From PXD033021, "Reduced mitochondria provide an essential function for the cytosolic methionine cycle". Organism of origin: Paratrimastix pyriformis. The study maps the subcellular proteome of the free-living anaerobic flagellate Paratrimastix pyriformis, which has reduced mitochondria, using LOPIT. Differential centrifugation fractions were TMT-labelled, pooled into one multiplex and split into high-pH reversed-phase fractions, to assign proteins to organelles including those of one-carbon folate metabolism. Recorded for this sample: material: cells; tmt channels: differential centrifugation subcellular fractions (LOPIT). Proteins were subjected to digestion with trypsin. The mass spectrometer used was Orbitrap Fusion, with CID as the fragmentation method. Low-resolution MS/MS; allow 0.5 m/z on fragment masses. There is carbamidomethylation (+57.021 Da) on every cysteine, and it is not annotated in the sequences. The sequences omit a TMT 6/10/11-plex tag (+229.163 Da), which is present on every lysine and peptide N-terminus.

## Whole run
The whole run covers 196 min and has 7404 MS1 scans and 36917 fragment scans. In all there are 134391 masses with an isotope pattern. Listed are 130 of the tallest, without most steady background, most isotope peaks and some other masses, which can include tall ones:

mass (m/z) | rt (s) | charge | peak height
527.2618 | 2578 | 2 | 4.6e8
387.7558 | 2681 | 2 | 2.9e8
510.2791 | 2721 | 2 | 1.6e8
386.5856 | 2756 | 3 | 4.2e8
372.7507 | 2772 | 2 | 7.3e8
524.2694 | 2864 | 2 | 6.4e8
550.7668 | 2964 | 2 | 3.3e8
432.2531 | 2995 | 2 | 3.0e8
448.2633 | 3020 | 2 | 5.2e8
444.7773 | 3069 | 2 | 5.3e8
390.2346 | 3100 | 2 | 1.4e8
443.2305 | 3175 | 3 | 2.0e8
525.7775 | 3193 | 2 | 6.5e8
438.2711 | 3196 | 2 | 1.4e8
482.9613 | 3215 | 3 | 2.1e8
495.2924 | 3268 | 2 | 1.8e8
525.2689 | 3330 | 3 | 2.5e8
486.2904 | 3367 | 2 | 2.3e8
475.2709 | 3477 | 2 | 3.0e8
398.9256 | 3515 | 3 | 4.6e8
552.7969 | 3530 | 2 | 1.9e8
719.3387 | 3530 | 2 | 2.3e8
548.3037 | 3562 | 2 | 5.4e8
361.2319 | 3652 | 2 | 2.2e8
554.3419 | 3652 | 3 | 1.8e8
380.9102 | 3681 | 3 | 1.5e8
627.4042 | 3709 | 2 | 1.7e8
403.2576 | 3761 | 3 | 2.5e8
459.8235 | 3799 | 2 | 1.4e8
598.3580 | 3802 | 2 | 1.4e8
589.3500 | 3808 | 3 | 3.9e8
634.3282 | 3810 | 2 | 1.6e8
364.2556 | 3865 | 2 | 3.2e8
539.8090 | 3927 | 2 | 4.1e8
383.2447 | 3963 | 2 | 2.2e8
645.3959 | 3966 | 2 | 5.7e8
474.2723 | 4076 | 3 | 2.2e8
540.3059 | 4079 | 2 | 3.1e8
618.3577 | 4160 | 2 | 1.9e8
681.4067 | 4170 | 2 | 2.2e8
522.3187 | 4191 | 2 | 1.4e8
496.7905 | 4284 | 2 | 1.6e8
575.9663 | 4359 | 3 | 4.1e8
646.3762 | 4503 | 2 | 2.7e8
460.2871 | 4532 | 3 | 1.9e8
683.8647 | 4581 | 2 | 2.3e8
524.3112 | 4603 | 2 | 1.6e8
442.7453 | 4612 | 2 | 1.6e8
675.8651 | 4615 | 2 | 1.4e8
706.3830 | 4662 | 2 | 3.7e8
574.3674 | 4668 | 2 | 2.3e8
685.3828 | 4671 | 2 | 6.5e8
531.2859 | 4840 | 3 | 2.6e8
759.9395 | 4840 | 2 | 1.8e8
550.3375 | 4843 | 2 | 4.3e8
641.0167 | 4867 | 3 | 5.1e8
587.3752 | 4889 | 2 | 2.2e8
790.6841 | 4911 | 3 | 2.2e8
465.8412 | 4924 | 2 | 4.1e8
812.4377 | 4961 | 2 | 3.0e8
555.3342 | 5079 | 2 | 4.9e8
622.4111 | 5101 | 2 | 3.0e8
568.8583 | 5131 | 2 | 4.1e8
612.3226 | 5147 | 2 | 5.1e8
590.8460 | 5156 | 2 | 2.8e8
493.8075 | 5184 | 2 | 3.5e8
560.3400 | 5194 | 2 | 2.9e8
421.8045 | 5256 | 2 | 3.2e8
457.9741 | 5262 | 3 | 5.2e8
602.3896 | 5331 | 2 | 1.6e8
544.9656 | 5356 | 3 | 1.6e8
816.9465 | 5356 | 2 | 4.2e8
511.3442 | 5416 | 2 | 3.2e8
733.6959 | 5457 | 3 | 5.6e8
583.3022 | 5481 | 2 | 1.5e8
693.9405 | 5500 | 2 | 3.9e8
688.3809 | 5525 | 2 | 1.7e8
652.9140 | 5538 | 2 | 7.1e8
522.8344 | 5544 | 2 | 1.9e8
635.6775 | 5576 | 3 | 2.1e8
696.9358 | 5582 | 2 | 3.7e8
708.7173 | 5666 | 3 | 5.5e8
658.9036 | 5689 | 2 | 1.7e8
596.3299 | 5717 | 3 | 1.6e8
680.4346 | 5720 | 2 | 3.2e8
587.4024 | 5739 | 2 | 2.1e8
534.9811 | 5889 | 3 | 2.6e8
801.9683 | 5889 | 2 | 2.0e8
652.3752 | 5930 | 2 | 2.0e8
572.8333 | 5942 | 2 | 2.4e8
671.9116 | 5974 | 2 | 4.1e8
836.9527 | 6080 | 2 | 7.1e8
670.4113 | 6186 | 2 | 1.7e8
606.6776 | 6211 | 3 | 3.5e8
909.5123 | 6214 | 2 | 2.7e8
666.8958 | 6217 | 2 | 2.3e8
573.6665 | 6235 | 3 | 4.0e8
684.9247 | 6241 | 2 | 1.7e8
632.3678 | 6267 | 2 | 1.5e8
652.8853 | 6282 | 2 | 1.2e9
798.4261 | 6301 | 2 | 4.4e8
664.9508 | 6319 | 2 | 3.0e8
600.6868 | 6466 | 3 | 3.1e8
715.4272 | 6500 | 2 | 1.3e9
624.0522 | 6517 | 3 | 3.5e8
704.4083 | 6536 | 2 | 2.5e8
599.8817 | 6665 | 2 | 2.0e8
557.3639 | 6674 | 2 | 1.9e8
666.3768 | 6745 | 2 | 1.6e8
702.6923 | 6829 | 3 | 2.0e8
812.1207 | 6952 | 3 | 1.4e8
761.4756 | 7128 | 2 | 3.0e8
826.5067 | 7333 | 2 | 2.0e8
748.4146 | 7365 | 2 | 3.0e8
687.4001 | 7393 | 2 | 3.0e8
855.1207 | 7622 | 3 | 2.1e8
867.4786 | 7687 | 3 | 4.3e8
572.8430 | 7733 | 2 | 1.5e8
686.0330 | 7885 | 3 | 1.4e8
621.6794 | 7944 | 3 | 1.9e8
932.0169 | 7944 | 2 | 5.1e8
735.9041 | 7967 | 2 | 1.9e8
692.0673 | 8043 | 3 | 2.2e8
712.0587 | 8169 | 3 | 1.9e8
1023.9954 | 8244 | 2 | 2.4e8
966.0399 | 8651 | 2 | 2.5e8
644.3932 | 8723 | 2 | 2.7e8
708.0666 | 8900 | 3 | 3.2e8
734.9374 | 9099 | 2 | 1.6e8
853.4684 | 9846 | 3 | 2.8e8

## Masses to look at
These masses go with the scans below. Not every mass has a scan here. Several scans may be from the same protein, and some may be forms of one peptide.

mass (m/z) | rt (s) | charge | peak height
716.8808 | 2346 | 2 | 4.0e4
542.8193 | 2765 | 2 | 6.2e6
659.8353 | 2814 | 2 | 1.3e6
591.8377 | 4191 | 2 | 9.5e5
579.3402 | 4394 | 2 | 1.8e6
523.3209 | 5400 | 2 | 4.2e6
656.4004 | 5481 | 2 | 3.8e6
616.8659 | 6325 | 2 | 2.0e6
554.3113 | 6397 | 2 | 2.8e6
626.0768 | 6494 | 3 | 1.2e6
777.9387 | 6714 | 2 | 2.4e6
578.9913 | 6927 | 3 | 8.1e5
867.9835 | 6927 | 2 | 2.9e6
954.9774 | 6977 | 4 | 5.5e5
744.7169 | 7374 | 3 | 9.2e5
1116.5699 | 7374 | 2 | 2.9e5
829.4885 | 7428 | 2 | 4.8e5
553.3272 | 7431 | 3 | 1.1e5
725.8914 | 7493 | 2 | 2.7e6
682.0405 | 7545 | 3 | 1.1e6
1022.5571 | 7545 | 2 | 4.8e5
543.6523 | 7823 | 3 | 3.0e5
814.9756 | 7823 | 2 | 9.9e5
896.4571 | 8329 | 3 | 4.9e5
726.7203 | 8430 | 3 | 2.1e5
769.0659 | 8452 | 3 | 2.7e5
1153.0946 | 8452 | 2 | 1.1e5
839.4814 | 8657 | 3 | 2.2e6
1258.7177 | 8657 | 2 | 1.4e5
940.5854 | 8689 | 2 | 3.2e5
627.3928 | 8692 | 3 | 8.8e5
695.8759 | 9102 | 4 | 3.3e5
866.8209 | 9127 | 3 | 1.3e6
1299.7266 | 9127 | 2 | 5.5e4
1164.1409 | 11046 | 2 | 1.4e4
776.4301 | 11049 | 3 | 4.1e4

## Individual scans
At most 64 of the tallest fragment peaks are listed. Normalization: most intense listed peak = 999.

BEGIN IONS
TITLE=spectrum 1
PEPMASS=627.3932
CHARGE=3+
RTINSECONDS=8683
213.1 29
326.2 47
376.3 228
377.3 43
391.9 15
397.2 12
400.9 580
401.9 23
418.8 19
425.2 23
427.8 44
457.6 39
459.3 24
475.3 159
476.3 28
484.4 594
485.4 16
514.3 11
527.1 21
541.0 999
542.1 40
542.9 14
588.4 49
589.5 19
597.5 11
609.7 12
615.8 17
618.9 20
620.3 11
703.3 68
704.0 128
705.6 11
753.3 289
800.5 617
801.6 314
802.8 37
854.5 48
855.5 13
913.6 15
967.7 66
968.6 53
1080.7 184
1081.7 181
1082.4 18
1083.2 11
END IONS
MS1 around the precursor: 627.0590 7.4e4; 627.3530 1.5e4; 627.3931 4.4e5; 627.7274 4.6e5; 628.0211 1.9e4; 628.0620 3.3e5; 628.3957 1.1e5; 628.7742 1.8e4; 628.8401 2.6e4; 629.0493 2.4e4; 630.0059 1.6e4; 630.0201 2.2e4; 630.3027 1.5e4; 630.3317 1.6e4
Candidate: QGPLTQLIPDLVK 99%
Peak labels: b8++ at 541.0, y5 at 800.5, b7++ at 484.4, y5++ at 400.9, y5 isotope at 801.6, b12++ or y12-H2O++ at 753.3, y1 at 376.3, b8 at 1080.7, y2 at 475.3, b7 at 967.7, y3 at 588.4, b6 at 854.5, b6++ at 427.8, y1 isotope at 377.3, y6++ at 457.6, y2 isotope at 476.3, y3 isotope at 589.5, y6 at 913.6, b6 isotope at 855.5

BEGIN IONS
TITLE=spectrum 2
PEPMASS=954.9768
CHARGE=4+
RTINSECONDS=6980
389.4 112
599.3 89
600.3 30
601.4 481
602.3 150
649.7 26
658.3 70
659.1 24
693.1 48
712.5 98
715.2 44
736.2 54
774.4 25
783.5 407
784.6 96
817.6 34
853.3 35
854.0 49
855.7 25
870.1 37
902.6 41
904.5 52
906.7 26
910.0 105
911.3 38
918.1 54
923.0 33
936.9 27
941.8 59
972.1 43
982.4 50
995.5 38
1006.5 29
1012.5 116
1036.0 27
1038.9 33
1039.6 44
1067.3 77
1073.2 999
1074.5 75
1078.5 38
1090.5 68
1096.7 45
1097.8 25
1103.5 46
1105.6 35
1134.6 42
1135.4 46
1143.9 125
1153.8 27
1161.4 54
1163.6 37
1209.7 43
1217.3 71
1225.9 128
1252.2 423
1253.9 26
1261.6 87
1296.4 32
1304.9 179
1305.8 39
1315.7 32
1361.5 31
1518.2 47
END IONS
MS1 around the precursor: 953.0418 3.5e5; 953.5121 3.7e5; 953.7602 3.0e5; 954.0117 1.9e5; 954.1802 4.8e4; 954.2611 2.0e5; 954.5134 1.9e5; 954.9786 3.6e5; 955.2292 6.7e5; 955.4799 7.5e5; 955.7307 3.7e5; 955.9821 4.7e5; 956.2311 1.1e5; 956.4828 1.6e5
Candidate: LQQLAPDTLSAEDEIEERPHPQWSTDPDLTR 99%
Peak labels: b26+++ at 1073.2, y5 at 601.4, b5 at 783.5, y22++ at 1304.9, y5 isotope at 602.3, y20++ at 1225.9, b28+++ at 1143.9, y26+++ at 1012.5, y3 at 389.4, b4 at 712.5, b5 isotope at 784.6, b3 at 599.3, y11++ at 658.3, y9 at 1090.5, y15++ at 918.1, y8 at 904.5, y16++ at 982.4, y18++ at 1103.5, b8 at 1096.7, b9 at 1209.7, b18++ at 1134.6, b7 at 995.5, y11 at 1315.7, b3 isotope at 600.3, b8 isotope at 1097.8

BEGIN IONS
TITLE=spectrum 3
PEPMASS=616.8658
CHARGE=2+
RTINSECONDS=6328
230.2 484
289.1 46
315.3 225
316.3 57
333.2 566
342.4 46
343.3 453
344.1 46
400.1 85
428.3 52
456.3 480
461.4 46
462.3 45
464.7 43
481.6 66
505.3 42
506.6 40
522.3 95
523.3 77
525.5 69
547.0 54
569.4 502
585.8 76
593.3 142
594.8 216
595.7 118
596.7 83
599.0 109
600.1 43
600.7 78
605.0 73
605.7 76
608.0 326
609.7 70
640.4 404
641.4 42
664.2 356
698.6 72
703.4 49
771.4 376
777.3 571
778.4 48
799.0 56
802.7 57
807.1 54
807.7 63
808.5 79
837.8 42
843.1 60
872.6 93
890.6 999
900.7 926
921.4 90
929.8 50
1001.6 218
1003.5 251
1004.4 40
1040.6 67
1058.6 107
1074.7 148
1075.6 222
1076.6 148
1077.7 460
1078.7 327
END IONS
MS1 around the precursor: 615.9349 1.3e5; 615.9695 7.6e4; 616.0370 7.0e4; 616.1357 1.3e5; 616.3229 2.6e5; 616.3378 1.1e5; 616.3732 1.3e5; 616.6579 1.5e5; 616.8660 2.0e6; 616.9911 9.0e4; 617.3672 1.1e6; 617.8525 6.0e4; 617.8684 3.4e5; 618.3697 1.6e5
Candidate: IILAMETGR 99%
Peak labels: y8 at 890.6, b6 at 900.7, y7 at 777.3, y3 at 333.2, b3 at 569.4, b2 at 456.3, b1 at 343.3, b4 at 640.4, b5 at 771.4, y6 at 664.2, prec-H2O++ at 608.0, a1 at 315.3, b7 at 1001.6, y5 at 593.3, b8 at 1058.6, a6 at 872.6, b8-H2O at 1040.6, a2 at 428.3, y7 isotope at 778.4, b4 isotope at 641.4

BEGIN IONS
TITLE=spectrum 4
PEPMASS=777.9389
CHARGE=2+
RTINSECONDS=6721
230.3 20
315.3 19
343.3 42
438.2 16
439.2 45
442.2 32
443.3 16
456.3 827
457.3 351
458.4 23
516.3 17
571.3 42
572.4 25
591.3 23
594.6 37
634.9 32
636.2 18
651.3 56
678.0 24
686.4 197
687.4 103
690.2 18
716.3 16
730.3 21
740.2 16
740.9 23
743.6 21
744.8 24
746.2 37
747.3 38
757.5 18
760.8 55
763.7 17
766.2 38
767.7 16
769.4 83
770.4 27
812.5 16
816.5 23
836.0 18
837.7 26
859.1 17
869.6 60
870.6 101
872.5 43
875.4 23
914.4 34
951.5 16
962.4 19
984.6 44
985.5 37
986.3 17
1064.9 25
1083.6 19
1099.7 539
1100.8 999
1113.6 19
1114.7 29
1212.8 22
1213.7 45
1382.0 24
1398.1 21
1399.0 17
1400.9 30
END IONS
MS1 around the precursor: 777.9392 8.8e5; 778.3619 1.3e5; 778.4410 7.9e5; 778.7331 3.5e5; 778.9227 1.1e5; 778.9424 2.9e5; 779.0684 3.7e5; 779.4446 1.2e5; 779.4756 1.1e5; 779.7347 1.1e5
Candidate: LVEDNLADPLAR 99%
Peak labels: y4 at 456.3, b8 at 1099.7, y4 isotope at 457.3, b4 at 686.4, b4 isotope at 687.4, y8 at 869.6, y4-NH3 at 439.2, b1 at 343.3, b2 at 442.2, y11 at 1212.8

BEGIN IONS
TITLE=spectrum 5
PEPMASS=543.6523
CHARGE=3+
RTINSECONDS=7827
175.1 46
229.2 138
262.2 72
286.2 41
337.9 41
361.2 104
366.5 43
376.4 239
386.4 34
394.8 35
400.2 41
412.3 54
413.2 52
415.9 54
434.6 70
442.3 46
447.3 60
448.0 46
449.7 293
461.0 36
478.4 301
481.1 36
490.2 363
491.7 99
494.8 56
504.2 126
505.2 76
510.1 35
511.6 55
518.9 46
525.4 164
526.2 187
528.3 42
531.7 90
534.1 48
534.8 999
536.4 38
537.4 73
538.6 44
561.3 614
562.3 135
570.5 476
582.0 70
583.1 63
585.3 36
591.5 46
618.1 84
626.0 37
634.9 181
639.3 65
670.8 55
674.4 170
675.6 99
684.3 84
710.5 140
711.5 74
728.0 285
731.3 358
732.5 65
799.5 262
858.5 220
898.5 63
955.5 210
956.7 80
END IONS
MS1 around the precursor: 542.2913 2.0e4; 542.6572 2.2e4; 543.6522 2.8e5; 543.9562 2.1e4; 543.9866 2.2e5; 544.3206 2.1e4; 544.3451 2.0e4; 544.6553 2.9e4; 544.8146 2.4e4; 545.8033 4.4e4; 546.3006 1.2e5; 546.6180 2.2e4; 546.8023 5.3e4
Candidate: VLLDEVGLAEVSR 99%
Peak labels: b8++ at 534.8, y5 at 561.3, b9++ at 570.5, y4 at 490.2, y7 at 731.3, b7++ at 478.4, b6++ at 449.7, b12++ at 728.0, b5 at 799.5, b7 at 955.5, b10++ at 634.9, y6 at 674.4, y5 isotope at 562.3, y3 at 361.2, y6 isotope at 675.6, b11++ at 684.3, y2 at 262.2, y7 isotope at 732.5, b6 at 898.5, y8++ at 415.9, y1 at 175.1, b2 at 442.3, y7++ at 366.5, y6++ at 337.9

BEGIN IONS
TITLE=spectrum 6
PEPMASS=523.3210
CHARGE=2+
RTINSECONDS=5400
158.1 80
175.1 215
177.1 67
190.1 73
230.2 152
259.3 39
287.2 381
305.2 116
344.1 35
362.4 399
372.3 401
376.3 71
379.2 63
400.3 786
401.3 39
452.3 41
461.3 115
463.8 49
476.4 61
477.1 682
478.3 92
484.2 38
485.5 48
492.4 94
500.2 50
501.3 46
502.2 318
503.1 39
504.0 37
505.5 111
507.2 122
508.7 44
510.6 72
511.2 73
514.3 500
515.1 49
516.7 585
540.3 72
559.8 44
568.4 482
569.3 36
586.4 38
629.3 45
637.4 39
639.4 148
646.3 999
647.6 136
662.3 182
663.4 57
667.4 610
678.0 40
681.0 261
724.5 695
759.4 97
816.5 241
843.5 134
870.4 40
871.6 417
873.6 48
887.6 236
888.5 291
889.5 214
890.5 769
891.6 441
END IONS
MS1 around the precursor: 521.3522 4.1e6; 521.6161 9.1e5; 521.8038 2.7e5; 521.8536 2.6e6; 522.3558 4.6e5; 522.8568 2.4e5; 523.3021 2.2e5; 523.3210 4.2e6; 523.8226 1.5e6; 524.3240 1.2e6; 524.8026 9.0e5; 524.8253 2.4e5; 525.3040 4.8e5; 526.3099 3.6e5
Candidate: GLPAVGFR 99%
Peak labels: y6 at 646.3, b2 at 400.3, b6 at 724.5, b5 at 667.4, prec-H2O++ at 514.3, b4 at 568.4, b7 at 871.6, a2 at 372.3, b1 at 287.2, y1 at 175.1, y2-NH3 at 305.2, y4-NH3 at 461.3, y7 at 759.4, y4 at 478.3, y1-NH3 at 158.1, y3 at 379.2, y6-NH3 at 629.3, a1 at 259.3, b2 isotope at 401.3, b4 isotope at 569.3

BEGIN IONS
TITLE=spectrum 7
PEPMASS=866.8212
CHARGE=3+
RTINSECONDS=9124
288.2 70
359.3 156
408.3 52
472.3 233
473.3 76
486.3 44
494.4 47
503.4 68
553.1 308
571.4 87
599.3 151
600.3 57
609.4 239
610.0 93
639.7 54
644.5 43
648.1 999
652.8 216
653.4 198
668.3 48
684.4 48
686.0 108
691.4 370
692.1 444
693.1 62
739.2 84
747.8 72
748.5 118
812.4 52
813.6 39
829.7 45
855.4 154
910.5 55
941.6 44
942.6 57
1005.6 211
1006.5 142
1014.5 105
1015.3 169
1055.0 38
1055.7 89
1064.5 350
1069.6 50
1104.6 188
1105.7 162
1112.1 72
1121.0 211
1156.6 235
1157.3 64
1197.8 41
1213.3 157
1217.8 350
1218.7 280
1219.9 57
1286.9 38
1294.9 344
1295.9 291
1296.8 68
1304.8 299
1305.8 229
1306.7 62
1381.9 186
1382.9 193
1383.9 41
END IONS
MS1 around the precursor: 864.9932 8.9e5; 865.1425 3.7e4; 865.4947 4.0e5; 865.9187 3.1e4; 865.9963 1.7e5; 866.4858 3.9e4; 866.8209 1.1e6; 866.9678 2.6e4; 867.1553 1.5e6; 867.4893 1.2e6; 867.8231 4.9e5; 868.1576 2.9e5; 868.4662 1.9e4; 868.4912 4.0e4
Candidate: QQLSFGDVLSPQQEQLVLALR 99%
Peak labels: y11++ at 648.1, y12++ at 691.4, b17++ at 1064.5, b9 at 1217.8, y11 at 1294.9, b8++ at 553.1, b10 at 1304.8, y11 isotope at 1295.9, b9 isotope at 1218.7, b19++ at 1156.6, y4 at 472.3, b10 isotope at 1305.8, b10++ at 652.8, b7 at 1005.6, b18++ or y20++ at 1121.0, y12 isotope at 1382.9, b8 at 1104.6, y12 at 1381.9, b8 isotope at 1105.7, y3 at 359.3, y15++ at 855.4, y10++ or b3 at 599.3, b7 isotope at 1006.5, b16++ at 1014.5, y5 or a3 at 571.4, y13-H2O++ at 739.2, y4 isotope at 473.3, y2 at 288.2, y9 at 1069.6, b13++ at 829.7, b2 at 486.3, y8 at 941.6, y10 at 1197.8, b10-H2O at 1286.9

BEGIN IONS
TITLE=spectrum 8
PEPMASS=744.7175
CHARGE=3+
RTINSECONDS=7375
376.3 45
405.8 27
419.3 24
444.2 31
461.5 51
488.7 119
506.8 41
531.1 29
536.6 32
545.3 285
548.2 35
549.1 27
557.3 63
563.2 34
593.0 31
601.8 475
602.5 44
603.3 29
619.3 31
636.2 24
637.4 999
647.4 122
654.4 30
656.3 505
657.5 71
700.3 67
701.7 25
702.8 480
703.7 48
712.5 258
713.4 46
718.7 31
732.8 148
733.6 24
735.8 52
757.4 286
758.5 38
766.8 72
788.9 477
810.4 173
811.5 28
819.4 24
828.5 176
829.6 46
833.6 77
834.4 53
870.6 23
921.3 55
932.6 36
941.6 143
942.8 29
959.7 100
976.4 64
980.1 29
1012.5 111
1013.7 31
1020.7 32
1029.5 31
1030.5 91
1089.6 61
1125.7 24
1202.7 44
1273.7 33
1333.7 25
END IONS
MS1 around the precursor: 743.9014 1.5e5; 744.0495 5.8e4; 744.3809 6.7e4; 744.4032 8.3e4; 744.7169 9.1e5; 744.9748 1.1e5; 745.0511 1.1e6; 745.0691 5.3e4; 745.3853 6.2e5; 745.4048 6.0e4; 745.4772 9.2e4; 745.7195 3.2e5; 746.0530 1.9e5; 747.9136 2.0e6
Candidate: SQCQQDLLAMATPDGLVR 99%
Peak labels: b9++ at 637.4, y6 at 656.3, b10++ at 702.8, b12++ at 788.9, b8++ at 601.8, y7 at 757.4, b7++ at 545.3, y8 at 828.5, y8-H2O at 810.4, b6++ at 488.7, y10-H2O at 1012.5, y10 at 1030.5, y6 isotope at 657.5, b6 at 976.4, b7 at 1089.6, y8 isotope at 829.6, b8 at 1202.7, y7 isotope at 758.5, b9 at 1273.7, y4 at 444.2, b16++ at 980.1

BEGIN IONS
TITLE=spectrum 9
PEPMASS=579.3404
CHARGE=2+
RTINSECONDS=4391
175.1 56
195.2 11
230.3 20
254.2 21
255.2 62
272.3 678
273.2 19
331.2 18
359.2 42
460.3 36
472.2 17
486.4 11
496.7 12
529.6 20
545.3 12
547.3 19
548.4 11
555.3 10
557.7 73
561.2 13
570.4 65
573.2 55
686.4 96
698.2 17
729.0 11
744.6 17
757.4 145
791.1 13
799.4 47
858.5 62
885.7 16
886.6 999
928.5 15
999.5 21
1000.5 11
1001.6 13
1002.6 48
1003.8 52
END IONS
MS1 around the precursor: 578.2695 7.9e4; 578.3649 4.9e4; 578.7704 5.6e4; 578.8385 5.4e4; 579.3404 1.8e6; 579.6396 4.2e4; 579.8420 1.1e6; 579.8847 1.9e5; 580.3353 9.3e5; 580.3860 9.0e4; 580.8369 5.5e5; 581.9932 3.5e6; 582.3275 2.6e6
Candidate: no confident match

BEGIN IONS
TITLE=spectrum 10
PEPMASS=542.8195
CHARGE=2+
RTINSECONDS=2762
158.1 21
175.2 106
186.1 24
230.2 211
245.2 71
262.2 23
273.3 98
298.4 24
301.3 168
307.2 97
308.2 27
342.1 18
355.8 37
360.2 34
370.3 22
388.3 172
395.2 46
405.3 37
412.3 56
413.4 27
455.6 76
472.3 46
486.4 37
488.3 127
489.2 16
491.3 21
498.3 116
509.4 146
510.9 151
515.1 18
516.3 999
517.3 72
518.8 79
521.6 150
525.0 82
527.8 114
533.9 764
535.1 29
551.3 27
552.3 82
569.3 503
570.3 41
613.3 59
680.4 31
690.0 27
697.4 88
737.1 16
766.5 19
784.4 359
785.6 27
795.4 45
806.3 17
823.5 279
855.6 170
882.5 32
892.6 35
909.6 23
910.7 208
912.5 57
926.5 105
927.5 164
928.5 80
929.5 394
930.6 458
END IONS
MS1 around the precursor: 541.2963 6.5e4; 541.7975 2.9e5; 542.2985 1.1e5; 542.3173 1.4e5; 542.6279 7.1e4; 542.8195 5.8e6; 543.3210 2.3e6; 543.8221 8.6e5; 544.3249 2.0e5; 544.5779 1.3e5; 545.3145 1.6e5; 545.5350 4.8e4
Candidate: ASGAPPSIR 85% / ASGAPPISR 15%
Two adjacent residues could be the other way round.
Peak labels under the best match: b4 at 516.3, prec-H2O++ at 533.9, y5 at 569.3, y8 at 784.4, b8 at 910.7, b2 at 388.3, b1 at 301.3, a4 at 488.3, b4-H2O at 498.3, y1 at 175.2, a1 at 273.3, y7 at 697.4, y5-NH3 at 552.3, b4 isotope at 517.3, b5 at 613.3, y4 at 472.3, y5 isotope at 570.3, b8-H2O at 892.6, a2 at 360.2, a8 at 882.5, y7-NH3 at 680.4, y8 isotope at 785.6, y5-H2O at 551.3, b2-H2O at 370.3, y1-NH3 at 158.1, y8-H2O at 766.5

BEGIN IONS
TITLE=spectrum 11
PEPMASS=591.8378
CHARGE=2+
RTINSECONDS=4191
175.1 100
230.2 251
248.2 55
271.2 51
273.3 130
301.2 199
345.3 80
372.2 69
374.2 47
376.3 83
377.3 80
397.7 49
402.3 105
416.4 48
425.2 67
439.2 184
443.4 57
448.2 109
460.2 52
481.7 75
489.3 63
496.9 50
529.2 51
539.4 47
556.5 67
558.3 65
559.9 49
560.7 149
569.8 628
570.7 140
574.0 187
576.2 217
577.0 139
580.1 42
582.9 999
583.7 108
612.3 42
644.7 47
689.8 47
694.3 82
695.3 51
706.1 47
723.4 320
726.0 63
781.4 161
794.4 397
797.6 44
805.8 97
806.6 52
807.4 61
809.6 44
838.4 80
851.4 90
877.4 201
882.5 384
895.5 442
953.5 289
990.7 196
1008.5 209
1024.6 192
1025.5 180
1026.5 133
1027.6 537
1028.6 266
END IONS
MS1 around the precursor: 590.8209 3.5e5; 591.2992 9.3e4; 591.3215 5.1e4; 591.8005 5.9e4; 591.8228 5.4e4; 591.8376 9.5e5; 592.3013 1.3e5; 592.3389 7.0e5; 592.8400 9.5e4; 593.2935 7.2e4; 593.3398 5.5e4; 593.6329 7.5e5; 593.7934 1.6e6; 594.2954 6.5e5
Candidate: ATSSFATLR 99%
Peak labels: prec-H2O++ at 582.9, b7 at 895.5, b6 at 794.4, y8 at 882.5, b5 at 723.4, b4 at 576.2, b8 at 1008.5, b7-H2O at 877.4, b1 at 301.2, y7 at 781.4, a1 at 273.3, b2 at 402.3, y1 at 175.1, y6 at 694.3, y3-NH3 at 372.2, b4-H2O at 558.3, b3 at 489.3, y4 at 460.2, y2-NH3 at 271.2, a2 at 374.2

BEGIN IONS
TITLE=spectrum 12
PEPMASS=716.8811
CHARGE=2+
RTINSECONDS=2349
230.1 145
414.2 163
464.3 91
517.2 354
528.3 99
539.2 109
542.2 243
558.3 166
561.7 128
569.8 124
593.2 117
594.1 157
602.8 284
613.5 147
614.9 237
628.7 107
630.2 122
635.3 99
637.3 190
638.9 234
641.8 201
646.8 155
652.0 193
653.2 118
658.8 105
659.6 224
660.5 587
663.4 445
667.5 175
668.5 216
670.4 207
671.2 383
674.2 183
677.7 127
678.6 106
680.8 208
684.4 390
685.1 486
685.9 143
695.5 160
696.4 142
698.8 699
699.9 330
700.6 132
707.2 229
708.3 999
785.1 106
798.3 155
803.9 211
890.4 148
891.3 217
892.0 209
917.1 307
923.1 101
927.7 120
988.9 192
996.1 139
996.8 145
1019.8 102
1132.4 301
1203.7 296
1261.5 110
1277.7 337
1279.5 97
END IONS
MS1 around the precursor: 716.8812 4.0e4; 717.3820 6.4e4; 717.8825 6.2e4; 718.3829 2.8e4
Candidate: ALQQQQCTAR 55% / something unlisted 45%
Peak labels: y9 at 1132.4, b3 at 542.2, y7 at 891.3, b4 at 670.4, b2 at 414.2, b5 at 798.3, y5 at 635.3

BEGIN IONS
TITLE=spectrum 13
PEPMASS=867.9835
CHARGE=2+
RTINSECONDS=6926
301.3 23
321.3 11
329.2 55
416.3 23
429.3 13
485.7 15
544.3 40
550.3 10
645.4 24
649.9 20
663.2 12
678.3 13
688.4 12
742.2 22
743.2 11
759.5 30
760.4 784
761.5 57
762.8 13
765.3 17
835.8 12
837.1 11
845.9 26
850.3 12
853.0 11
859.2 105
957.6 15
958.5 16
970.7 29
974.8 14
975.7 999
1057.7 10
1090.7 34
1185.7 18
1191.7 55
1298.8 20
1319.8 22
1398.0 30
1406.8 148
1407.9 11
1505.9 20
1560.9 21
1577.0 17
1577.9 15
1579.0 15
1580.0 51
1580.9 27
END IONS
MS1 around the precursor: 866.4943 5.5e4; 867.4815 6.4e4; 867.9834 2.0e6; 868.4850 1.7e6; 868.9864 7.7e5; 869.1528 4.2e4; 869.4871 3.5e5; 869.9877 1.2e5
Candidate: VSQTDPLSQLVYR 99%
Peak labels: y8 at 975.7, b5 at 760.4, y12 at 1406.8, prec-H2O++ at 859.2, b5 isotope at 761.5, b1 at 329.2, y10 at 1191.7, b3 at 544.3, y9 at 1090.7, b11 at 1398.0, b7 at 970.7, b4 at 645.4, b2 at 416.3, a1 at 301.3, y11 at 1319.8, b12 at 1560.9, b10 at 1298.8, b9 at 1185.7, y12 isotope at 1407.9, b8 at 1057.7

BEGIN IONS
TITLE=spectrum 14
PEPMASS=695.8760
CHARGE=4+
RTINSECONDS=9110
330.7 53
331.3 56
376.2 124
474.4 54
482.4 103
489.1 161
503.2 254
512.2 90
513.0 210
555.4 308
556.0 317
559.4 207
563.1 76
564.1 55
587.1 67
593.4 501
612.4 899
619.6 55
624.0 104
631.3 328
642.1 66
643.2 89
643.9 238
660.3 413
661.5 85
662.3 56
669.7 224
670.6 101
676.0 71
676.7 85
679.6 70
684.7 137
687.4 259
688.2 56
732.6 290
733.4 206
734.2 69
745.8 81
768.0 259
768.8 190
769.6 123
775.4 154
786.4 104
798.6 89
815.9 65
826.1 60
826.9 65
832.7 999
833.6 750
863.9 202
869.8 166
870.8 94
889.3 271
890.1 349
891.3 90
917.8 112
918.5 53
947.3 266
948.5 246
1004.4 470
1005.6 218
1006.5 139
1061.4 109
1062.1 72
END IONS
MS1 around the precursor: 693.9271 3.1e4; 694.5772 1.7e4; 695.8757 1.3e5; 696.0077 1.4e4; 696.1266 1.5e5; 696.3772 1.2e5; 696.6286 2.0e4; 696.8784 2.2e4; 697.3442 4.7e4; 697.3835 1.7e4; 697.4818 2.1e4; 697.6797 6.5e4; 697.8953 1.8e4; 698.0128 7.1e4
Candidate: HDLRPFELLLAELGGDDPSSTIR 99%
Peak labels: b12++ at 832.7, b14+++ at 612.4, b13+++ at 593.4, y10 at 1004.4, y6 at 660.3, y8 at 890.1, b15+++ at 631.3, b12+++ at 555.4, b10++ at 732.6, b13++ at 889.3, y9 at 947.3, b11++ at 768.0, y10 isotope at 1005.6, y11++ at 559.4, y7 at 775.4, b4++ at 376.2, b14++ at 917.8, b17++ at 1061.4, y12++ at 624.0, b2 at 482.4, y8 isotope at 891.3, y6 isotope at 661.5, b9++ at 676.0, b8++ at 619.6, y9++ at 474.4, y6++ at 330.7

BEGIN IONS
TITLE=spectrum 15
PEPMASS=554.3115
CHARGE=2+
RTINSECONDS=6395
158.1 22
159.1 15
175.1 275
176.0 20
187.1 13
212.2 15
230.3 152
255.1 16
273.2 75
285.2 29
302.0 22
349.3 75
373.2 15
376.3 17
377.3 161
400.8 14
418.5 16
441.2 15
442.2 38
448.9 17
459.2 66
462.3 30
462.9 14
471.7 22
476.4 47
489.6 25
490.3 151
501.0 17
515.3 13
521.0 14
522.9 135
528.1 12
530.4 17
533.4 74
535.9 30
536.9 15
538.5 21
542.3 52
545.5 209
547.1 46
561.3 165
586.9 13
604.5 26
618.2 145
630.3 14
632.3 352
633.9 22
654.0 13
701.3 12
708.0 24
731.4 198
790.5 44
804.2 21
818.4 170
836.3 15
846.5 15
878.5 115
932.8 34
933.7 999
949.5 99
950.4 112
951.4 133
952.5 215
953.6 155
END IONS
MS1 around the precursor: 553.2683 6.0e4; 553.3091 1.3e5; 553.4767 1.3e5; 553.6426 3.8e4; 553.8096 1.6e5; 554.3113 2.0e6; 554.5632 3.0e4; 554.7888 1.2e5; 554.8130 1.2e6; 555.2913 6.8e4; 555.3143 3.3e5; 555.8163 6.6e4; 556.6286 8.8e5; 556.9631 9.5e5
Candidate: FLAAWDR 99%
Peak labels: b6 at 933.7, b4 at 632.3, y1 at 175.1, prec-H2O++ at 545.5, y6 at 731.4, b5 at 818.4, b3 at 561.3, b1 at 377.3, b2 at 490.3, y5 at 618.2, a1 at 349.3, y2-NH3 at 273.2, a3 at 533.4, y3-NH3 at 459.2, y3 at 476.4, y4 at 547.1, a5 at 790.5, a2 at 462.3, y1-NH3 at 158.1

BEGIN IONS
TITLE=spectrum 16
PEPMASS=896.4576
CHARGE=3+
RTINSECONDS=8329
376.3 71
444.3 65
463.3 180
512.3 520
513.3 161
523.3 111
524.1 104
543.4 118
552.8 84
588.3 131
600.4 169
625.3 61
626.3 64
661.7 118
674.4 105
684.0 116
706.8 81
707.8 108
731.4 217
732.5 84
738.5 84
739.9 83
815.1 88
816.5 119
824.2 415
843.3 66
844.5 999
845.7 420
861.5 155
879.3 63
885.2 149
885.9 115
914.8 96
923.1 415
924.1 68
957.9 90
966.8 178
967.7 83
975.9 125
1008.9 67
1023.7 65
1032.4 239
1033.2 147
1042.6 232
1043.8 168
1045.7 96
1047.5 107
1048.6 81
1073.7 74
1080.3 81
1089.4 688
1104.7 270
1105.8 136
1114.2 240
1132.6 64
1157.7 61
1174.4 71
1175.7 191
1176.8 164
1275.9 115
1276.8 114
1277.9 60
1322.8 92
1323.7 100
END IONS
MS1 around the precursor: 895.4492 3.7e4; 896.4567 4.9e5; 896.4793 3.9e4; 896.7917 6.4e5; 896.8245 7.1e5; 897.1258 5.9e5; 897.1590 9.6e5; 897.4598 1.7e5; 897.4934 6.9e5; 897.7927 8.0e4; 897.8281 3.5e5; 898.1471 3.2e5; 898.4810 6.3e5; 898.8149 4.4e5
Candidate: AISAMASLADDPAQNTYLISYSR 90%
Peak labels: y4 at 512.3, b18++ at 1032.4, y4 isotope at 513.3, b7 at 861.5, b17++ at 975.9, b9 at 1045.7, y17++ at 957.9, y6 at 738.5, y12++ at 706.8, y5 at 625.3

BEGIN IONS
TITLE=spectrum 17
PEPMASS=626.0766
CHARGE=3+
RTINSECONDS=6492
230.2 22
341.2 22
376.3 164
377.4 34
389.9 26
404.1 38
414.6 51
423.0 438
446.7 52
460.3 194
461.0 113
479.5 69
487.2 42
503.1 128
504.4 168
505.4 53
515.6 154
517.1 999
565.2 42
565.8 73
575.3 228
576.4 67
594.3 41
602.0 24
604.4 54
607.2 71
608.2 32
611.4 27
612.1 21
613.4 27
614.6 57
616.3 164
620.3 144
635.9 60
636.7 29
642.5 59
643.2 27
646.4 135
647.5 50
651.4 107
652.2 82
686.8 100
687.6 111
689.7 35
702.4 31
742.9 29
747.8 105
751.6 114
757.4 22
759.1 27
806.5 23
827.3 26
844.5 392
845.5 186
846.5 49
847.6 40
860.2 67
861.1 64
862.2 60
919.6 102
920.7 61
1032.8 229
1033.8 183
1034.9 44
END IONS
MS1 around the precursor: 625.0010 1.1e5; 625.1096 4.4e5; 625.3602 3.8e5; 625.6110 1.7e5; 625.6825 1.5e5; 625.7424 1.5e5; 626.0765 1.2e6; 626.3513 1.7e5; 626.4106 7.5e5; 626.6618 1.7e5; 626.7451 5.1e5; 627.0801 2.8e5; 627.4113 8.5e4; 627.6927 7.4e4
Candidate: RLPPLLLPTAAQK 99%
Peak labels: b7++ at 517.1, y6++ at 423.0, y6 at 844.5, b7 at 1032.8, y3 at 575.3, b6++ at 460.3, y6 isotope at 845.5, b7 isotope at 1033.8, y2 at 504.4, b9++ at 616.3, y1 at 376.3, prec-H2O+++ at 620.3, y4 at 646.4, b10++ at 651.4, b6 at 919.6, b11++ at 686.8, y7++ at 479.5, y3 isotope at 576.4, b6 isotope at 920.7, y2 isotope at 505.4, y4 isotope at 647.5, y1 isotope at 377.4, b5 at 806.5

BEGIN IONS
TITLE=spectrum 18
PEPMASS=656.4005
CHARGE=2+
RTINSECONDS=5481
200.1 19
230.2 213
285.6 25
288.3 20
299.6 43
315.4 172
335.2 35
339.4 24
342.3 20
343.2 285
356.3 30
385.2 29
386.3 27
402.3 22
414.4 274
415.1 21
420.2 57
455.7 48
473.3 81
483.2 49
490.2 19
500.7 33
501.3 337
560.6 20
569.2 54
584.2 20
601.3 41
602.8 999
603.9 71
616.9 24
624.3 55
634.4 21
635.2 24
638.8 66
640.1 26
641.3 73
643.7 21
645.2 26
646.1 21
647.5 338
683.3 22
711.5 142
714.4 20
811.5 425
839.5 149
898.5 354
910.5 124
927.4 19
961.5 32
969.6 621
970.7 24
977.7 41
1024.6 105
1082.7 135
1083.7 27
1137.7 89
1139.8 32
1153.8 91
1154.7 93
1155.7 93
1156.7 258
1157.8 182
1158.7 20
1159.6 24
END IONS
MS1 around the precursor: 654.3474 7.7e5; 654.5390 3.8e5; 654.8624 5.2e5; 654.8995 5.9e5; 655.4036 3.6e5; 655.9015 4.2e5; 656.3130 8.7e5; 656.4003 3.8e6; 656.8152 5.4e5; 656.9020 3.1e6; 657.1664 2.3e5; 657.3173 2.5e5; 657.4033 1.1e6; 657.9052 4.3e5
Candidate: LASPLQANLR 99%
Peak labels: y9 at 969.6, y7 at 811.5, y8 at 898.5, prec-H2O++ at 647.5, b3 at 501.3, b1 at 343.2, b2 at 414.4, a1 at 315.4, b6 at 839.5, b5 at 711.5, b7 at 910.5, b8 at 1024.6, b9 at 1137.7, y4 or a3 at 473.3, b3-H2O at 483.2, y5 at 601.3, y3-NH3 at 385.2, y9 isotope at 970.7, y3 at 402.3, y6 at 714.4, y2 at 288.3

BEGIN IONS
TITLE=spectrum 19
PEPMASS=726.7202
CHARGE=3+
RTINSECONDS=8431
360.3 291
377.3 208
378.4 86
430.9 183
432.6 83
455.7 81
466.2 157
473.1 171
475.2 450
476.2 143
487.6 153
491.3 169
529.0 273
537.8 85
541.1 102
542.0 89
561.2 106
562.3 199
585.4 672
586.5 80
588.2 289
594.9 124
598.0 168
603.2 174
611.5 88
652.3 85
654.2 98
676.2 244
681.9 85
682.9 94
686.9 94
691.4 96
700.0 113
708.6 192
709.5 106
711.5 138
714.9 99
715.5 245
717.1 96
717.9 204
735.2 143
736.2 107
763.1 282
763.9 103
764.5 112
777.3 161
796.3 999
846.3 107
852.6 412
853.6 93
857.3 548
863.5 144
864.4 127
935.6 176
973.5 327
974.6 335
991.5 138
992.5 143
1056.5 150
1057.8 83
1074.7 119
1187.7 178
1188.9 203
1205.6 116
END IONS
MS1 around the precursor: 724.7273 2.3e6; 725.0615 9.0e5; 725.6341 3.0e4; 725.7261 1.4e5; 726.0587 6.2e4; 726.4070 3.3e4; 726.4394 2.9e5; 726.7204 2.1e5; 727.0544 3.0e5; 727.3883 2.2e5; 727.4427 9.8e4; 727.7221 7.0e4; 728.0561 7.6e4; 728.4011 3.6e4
Candidate: LSM(+15.99)ADPITIQQFLDGQR 99%
Peak labels: b12++ at 796.3, b9-H2O++ at 585.4, y4 at 475.2, b13++ at 852.6, b7 at 973.5, y3 at 360.3, y5 at 588.2, b8-H2O++ at 529.0, y12++ at 708.6, b9 at 1187.7, y10++ at 603.2, b8-H2O at 1056.5, y7 at 863.5, y4 isotope at 476.2, y8 at 991.5, y10 at 1205.6, b8++ at 537.8

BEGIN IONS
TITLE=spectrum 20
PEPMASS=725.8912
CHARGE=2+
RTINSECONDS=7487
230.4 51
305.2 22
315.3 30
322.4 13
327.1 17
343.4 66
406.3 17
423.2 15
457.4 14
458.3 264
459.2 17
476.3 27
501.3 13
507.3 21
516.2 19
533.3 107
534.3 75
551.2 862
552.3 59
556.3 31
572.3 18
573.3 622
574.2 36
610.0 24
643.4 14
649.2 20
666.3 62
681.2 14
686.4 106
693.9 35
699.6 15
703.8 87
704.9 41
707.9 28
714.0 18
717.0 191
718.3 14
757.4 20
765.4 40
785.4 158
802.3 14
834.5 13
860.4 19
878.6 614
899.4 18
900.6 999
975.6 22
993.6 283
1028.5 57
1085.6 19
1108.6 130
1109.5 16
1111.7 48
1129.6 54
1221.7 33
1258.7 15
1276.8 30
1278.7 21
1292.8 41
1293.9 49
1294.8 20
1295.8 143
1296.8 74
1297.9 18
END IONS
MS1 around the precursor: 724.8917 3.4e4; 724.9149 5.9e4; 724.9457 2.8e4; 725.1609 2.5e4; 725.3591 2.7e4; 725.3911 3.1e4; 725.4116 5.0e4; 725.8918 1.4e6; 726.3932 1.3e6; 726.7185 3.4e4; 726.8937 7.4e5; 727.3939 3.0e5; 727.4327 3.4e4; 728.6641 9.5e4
Candidate: LDDLVDQTFR 99%
Peak labels: b6 at 900.6, y4 at 551.2, b3 at 573.3, y7 at 878.6, y8 at 993.6, b2 at 458.3, prec-H2O++ at 717.0, b5 at 785.4, y9 at 1108.6, y4-H2O at 533.3, b4 at 686.4, b1 at 343.4, y5 at 666.3, y4 isotope at 552.3, b7 at 1028.5, b8 at 1129.6, y6 at 765.4, b3 isotope at 574.2, b3-NH3 at 556.3, a1 at 315.3, b9 at 1276.8, y2-NH3 at 305.2, y8-H2O at 975.6, y5-NH3 at 649.2, a5 at 757.4, b2 isotope at 459.2, y9 isotope at 1109.5, y3 at 423.2

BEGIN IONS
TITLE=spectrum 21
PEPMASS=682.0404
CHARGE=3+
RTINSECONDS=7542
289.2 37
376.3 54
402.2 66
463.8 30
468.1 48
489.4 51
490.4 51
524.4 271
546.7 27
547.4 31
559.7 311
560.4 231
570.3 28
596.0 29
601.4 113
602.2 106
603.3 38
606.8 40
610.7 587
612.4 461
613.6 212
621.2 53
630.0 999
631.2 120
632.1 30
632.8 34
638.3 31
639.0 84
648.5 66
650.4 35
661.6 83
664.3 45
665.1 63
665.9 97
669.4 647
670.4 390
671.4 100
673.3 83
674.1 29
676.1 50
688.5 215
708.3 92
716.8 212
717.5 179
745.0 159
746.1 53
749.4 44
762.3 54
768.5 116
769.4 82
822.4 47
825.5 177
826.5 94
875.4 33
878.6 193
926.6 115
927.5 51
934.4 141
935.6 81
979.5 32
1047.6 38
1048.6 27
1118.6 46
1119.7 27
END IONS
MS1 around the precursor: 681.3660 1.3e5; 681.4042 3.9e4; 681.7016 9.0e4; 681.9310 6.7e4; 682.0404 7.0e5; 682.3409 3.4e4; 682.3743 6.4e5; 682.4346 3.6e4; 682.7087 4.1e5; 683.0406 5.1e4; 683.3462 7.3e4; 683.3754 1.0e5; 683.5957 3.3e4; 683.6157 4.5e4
Candidate: NTSVMGDLATGVGPILNR 99%
Peak labels: b11-H2O++ at 630.0, y6 at 669.4, b10++ at 610.7, y5 at 612.4, b9++ at 559.7, b8++ at 524.4, b12++ at 688.5, b13++ at 716.8, b16++ at 878.6, y8 at 825.5, b7 at 934.4, y7 at 768.5, y9 or b17-H2O++ at 926.6, b10-H2O++ at 601.4, y8 isotope at 826.5, b13-H2O++ or b13-NH3++ at 708.3, b11++ at 639.0, y3 at 402.2, b5 at 762.3, b9 at 1118.6, b8 at 1047.6, y2 at 289.2, y9++ at 463.8, b9 isotope at 1119.7, b8 isotope at 1048.6

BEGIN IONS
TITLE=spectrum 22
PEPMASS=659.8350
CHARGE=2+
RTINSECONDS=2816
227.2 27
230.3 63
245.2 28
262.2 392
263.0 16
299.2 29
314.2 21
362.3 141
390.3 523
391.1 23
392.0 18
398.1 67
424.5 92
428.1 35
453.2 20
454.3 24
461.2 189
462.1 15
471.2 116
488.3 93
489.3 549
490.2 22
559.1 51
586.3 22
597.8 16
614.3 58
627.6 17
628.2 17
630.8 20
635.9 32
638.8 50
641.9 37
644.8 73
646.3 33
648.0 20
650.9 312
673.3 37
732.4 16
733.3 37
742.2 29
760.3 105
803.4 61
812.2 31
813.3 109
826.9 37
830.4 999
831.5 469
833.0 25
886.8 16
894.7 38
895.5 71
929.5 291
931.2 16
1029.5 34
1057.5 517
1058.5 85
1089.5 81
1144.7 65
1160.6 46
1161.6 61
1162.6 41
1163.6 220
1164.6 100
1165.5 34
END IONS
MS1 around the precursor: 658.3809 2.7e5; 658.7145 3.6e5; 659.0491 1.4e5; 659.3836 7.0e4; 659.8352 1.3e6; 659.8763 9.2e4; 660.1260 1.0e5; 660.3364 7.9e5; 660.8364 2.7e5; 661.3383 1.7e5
Candidate: CVPSSAPESR 99%
Peak labels: y8 at 830.4, b2 at 489.3, b1 at 390.3, b8 at 1057.5, y2 at 262.2, prec-H2O++ at 650.9, y9 at 929.5, a2 at 461.2, a1 at 362.3, y4-NH3 or b2-H2O at 471.2, y8-NH3 or b6-H2O at 813.3, b5 at 760.3, y4 at 488.3, b8 isotope at 1058.5, b9 at 1144.7, b4 at 673.3, y6 at 646.3, y2-NH3 at 245.2, b2 isotope at 490.2, b3 at 586.3

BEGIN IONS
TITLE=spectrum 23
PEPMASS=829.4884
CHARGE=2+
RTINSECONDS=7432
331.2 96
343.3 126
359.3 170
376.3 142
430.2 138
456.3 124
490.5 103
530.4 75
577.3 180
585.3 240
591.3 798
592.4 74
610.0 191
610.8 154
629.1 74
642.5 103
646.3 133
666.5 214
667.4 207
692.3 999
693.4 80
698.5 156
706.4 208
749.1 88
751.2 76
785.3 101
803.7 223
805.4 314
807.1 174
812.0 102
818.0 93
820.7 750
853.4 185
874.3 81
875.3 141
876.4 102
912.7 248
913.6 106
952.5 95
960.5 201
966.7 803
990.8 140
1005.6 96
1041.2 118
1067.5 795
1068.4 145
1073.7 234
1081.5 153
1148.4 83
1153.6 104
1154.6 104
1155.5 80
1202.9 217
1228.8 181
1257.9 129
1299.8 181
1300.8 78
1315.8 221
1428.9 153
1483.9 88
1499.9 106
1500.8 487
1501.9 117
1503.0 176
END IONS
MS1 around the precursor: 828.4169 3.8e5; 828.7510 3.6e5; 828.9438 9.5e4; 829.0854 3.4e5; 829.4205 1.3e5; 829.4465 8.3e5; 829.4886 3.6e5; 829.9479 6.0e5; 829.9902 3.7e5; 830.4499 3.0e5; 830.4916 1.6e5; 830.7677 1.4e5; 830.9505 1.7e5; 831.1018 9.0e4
Candidate: LLELSQSQELLR 99%
Peak labels: prec-H2O++ at 820.7, b3 at 585.3, y9 at 1073.7, y11 at 1315.8, y10 at 1202.9, y8 at 960.5, b4 at 698.5, b9 at 1257.9, b1 at 343.3, b2 at 456.3, b5 at 785.3, b11 at 1483.9, y4 at 530.4

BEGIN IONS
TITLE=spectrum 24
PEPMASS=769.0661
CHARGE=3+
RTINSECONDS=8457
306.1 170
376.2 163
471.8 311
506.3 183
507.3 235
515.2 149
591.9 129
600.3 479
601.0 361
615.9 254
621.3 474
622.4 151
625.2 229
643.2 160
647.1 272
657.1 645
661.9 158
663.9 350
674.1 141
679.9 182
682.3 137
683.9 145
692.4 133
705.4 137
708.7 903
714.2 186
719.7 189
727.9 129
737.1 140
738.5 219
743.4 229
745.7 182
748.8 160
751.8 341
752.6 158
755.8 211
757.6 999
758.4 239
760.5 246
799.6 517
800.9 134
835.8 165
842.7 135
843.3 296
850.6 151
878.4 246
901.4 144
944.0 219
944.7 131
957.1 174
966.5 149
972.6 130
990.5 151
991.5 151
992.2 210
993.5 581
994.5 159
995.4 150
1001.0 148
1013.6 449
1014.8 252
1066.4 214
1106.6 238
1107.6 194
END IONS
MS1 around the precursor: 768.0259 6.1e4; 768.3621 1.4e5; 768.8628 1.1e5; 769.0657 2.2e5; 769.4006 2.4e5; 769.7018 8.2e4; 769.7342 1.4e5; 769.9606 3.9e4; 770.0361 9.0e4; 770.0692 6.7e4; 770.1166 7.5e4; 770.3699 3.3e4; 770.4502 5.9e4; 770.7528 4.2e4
Candidate: TLAQQNGAWLDGLSDSLMR 99%
Peak labels: b10++ at 657.1, y9 at 993.5, b13++ at 799.6, b9++ at 600.3, y5 at 621.3, b8 at 1013.6, b7++ at 471.8, y11++ at 647.1, b8 isotope at 1014.8, y8 at 878.4, y10 at 1106.6, b16++ at 944.0, y10 isotope at 1107.6, y4 at 506.3, y2 at 306.1, y9 isotope at 994.5, y5 isotope at 622.4, y12++ at 682.3

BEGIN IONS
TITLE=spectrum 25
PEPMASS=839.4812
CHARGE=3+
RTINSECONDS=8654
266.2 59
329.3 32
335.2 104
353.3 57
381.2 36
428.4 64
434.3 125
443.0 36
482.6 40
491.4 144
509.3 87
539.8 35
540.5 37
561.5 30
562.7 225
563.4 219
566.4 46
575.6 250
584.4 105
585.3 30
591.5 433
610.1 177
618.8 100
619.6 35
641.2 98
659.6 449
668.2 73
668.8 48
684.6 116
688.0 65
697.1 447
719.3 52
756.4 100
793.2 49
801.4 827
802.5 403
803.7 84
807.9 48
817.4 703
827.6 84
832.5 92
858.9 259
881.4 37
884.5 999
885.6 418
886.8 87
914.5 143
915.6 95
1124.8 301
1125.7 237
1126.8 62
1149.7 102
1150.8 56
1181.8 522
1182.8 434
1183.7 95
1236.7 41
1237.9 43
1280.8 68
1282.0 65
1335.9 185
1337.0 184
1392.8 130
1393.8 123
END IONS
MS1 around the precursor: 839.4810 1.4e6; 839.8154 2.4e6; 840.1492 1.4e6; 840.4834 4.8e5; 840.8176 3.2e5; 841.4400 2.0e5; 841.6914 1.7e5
Candidate: VVGVGDQPPASVGPILPLTDSIR 99%
Peak labels: b7 at 884.5, y7 at 801.4, y16++ at 817.4, y11 at 1181.8, b12-H2O++ at 659.6, b13++ at 697.1, y11 isotope at 1182.8, y5 or y11++ at 591.5, b7 isotope at 885.6, y7 isotope at 802.5, y10 at 1124.8, b16++ at 858.9, b10++ at 575.6, y10 isotope at 1125.7, b12 at 1335.9, b12 isotope at 1337.0, b11-H2O++ at 610.1, b8++ at 491.4, y8 at 914.5, b13 at 1392.8, b13 isotope at 1393.8, y13++ at 684.6, b4 at 584.4, b10 at 1149.7, b6 at 756.4, b11++ at 618.8, y12++ at 641.2, y8 isotope at 915.6, y12 at 1280.8, b13-H2O++ at 688.0, y12 isotope at 1282.0, b2 at 428.4, b10 isotope at 1150.8, b15-H2O++ at 793.2, b4-H2O at 566.4, b11 at 1236.7, y17++ at 881.4, b1 at 329.3, b4 isotope at 585.3

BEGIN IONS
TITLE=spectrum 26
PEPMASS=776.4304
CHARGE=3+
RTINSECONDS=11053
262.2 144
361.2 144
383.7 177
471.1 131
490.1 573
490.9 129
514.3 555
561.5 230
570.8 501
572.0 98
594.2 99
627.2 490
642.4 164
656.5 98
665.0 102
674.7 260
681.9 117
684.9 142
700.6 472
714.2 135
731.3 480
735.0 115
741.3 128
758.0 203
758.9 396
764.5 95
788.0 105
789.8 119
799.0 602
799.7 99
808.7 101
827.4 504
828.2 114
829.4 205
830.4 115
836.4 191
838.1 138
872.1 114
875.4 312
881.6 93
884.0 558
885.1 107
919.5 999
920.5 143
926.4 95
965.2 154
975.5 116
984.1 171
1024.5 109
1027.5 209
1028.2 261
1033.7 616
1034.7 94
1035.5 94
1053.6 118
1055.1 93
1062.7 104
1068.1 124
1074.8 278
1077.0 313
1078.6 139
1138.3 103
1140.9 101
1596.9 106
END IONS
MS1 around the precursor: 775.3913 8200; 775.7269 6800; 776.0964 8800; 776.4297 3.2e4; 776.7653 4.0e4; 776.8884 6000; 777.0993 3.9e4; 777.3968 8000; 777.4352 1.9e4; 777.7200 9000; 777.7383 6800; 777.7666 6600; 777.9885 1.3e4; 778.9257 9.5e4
Relative to scan 5, the neutral mass is about 698.33 Da heavier. The peaks in common include scan 5's y2, y3, y4, y5, y6 and y7. Moved by the same mass, divided by the ion's charge: scan 5's b2 to 1140.9 (b8 here), b6 to 1596.9 (b12 here), b6++ to 799.0 (b12++ here), b7++ to 827.4 (b13++ here), b8++ to 884.0 (b14++ here).
Candidate: EDIIPMVLLDEVGLAEVSR 99%
Peak labels: b15++ at 919.5, b17++ at 1033.7, b12++ at 799.0, y4 at 490.1, b14++ at 884.0, b13++ at 827.4, b9++ at 627.2, y7 at 731.3, b4 or y13++ at 700.6, b18++ at 1077.0, b14-H2O++ at 875.4, y10 at 1074.8, y6 at 674.7, y5 at 561.5, b16++ at 984.1, y2 at 262.2, y3 at 361.2, b10++ at 684.9, y4 isotope at 490.9, b12 at 1596.9, b8 at 1140.9, y6-H2O at 656.5

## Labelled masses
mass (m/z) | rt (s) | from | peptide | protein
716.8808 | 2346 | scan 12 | ALQQQQCTAR (uncertain) | a variant or close relative of E3 ubiquitin-protein ligase (A0ABQ8UN07), if the peptide is right
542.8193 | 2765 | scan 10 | ASGAPPSIR | a variant or close relative of E3 ubiquitin-protein ligase (A0ABQ8UN07)
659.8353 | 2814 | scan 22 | CVPSSAPESR | E3 ubiquitin-protein ligase (A0ABQ8UN07)
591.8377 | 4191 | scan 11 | ATSSFATLR | E3 ubiquitin-protein ligase (A0ABQ8UN07)
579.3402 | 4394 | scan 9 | unknown | -
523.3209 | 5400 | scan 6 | GLPAVGFR | E3 ubiquitin-protein ligase (A0ABQ8UN07)
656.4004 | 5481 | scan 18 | LASPLQANLR | E3 ubiquitin-protein ligase (A0ABQ8UN07)
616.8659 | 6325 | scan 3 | IILAMETGR | E3 ubiquitin-protein ligase (A0ABQ8UN07)
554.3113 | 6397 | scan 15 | FLAAWDR | E3 ubiquitin-protein ligase (A0ABQ8UN07)
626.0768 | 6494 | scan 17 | RLPPLLLPTAAQK | E3 ubiquitin-protein ligase (A0ABQ8UN07)
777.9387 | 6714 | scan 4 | LVEDNLADPLAR | E3 ubiquitin-protein ligase (A0ABQ8UN07)
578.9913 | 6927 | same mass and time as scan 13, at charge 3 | VSQTDPLSQLVYR | E3 ubiquitin-protein ligase (A0ABQ8UN07)
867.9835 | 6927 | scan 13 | VSQTDPLSQLVYR | E3 ubiquitin-protein ligase (A0ABQ8UN07)
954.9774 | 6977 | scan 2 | LQQLAPDTLSAEDEIEERPHPQWSTDPDLTR | E3 ubiquitin-protein ligase (A0ABQ8UN07)
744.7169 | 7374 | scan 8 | SQCQQDLLAMATPDGLVR | E3 ubiquitin-protein ligase (A0ABQ8UN07)
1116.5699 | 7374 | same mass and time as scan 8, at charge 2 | SQCQQDLLAMATPDGLVR | E3 ubiquitin-protein ligase (A0ABQ8UN07)
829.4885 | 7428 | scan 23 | LLELSQSQELLR | E3 ubiquitin-protein ligase (A0ABQ8UN07)
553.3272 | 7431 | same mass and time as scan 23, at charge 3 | LLELSQSQELLR | E3 ubiquitin-protein ligase (A0ABQ8UN07)
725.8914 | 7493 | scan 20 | LDDLVDQTFR | E3 ubiquitin-protein ligase (A0ABQ8UN07)
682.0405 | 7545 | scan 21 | NTSVMGDLATGVGPILNR | E3 ubiquitin-protein ligase (A0ABQ8UN07)
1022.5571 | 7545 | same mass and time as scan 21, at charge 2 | NTSVMGDLATGVGPILNR | E3 ubiquitin-protein ligase (A0ABQ8UN07)
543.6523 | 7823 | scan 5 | VLLDEVGLAEVSR | E3 ubiquitin-protein ligase (A0ABQ8UN07)
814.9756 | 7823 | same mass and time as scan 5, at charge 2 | VLLDEVGLAEVSR | E3 ubiquitin-protein ligase (A0ABQ8UN07)
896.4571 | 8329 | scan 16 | AISAMASLADDPAQNTYLISYSR | E3 ubiquitin-protein ligase (A0ABQ8UN07)
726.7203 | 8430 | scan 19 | LSM(+15.99)ADPITIQQFLDGQR | E3 ubiquitin-protein ligase (A0ABQ8UN07)
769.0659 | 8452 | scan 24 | TLAQQNGAWLDGLSDSLMR | E3 ubiquitin-protein ligase (A0ABQ8UN07)
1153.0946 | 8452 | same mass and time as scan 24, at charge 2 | TLAQQNGAWLDGLSDSLMR | E3 ubiquitin-protein ligase (A0ABQ8UN07)
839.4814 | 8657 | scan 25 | VVGVGDQPPASVGPILPLTDSIR | E3 ubiquitin-protein ligase (A0ABQ8UN07)
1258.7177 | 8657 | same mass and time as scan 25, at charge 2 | VVGVGDQPPASVGPILPLTDSIR | E3 ubiquitin-protein ligase (A0ABQ8UN07)
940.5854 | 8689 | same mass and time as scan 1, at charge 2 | QGPLTQLIPDLVK | E3 ubiquitin-protein ligase (A0ABQ8UN07)
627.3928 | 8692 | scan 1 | QGPLTQLIPDLVK | E3 ubiquitin-protein ligase (A0ABQ8UN07)
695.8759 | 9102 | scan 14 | HDLRPFELLLAELGGDDPSSTIR | E3 ubiquitin-protein ligase (A0ABQ8UN07)
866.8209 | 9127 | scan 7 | QQLSFGDVLSPQQEQLVLALR | E3 ubiquitin-protein ligase (A0ABQ8UN07)
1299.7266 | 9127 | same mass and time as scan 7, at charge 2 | QQLSFGDVLSPQQEQLVLALR | E3 ubiquitin-protein ligase (A0ABQ8UN07)
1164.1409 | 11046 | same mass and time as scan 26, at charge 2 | EDIIPMVLLDEVGLAEVSR | E3 ubiquitin-protein ligase (A0ABQ8UN07)
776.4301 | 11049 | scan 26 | EDIIPMVLLDEVGLAEVSR | E3 ubiquitin-protein ligase (A0ABQ8UN07)

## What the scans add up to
- Scans 1, 2, 3, 4, 5, 6, 7, 8, 10, 11, 13, 14, 15, 16, 17, 18, 19, 20, 21, 22, 23, 24, 25 and 26: 24 peptides of E3 ubiquitin-protein ligase (PAPYR_3188, A0ABQ8UN07) or of its close relatives. Scan 12 may belong here too.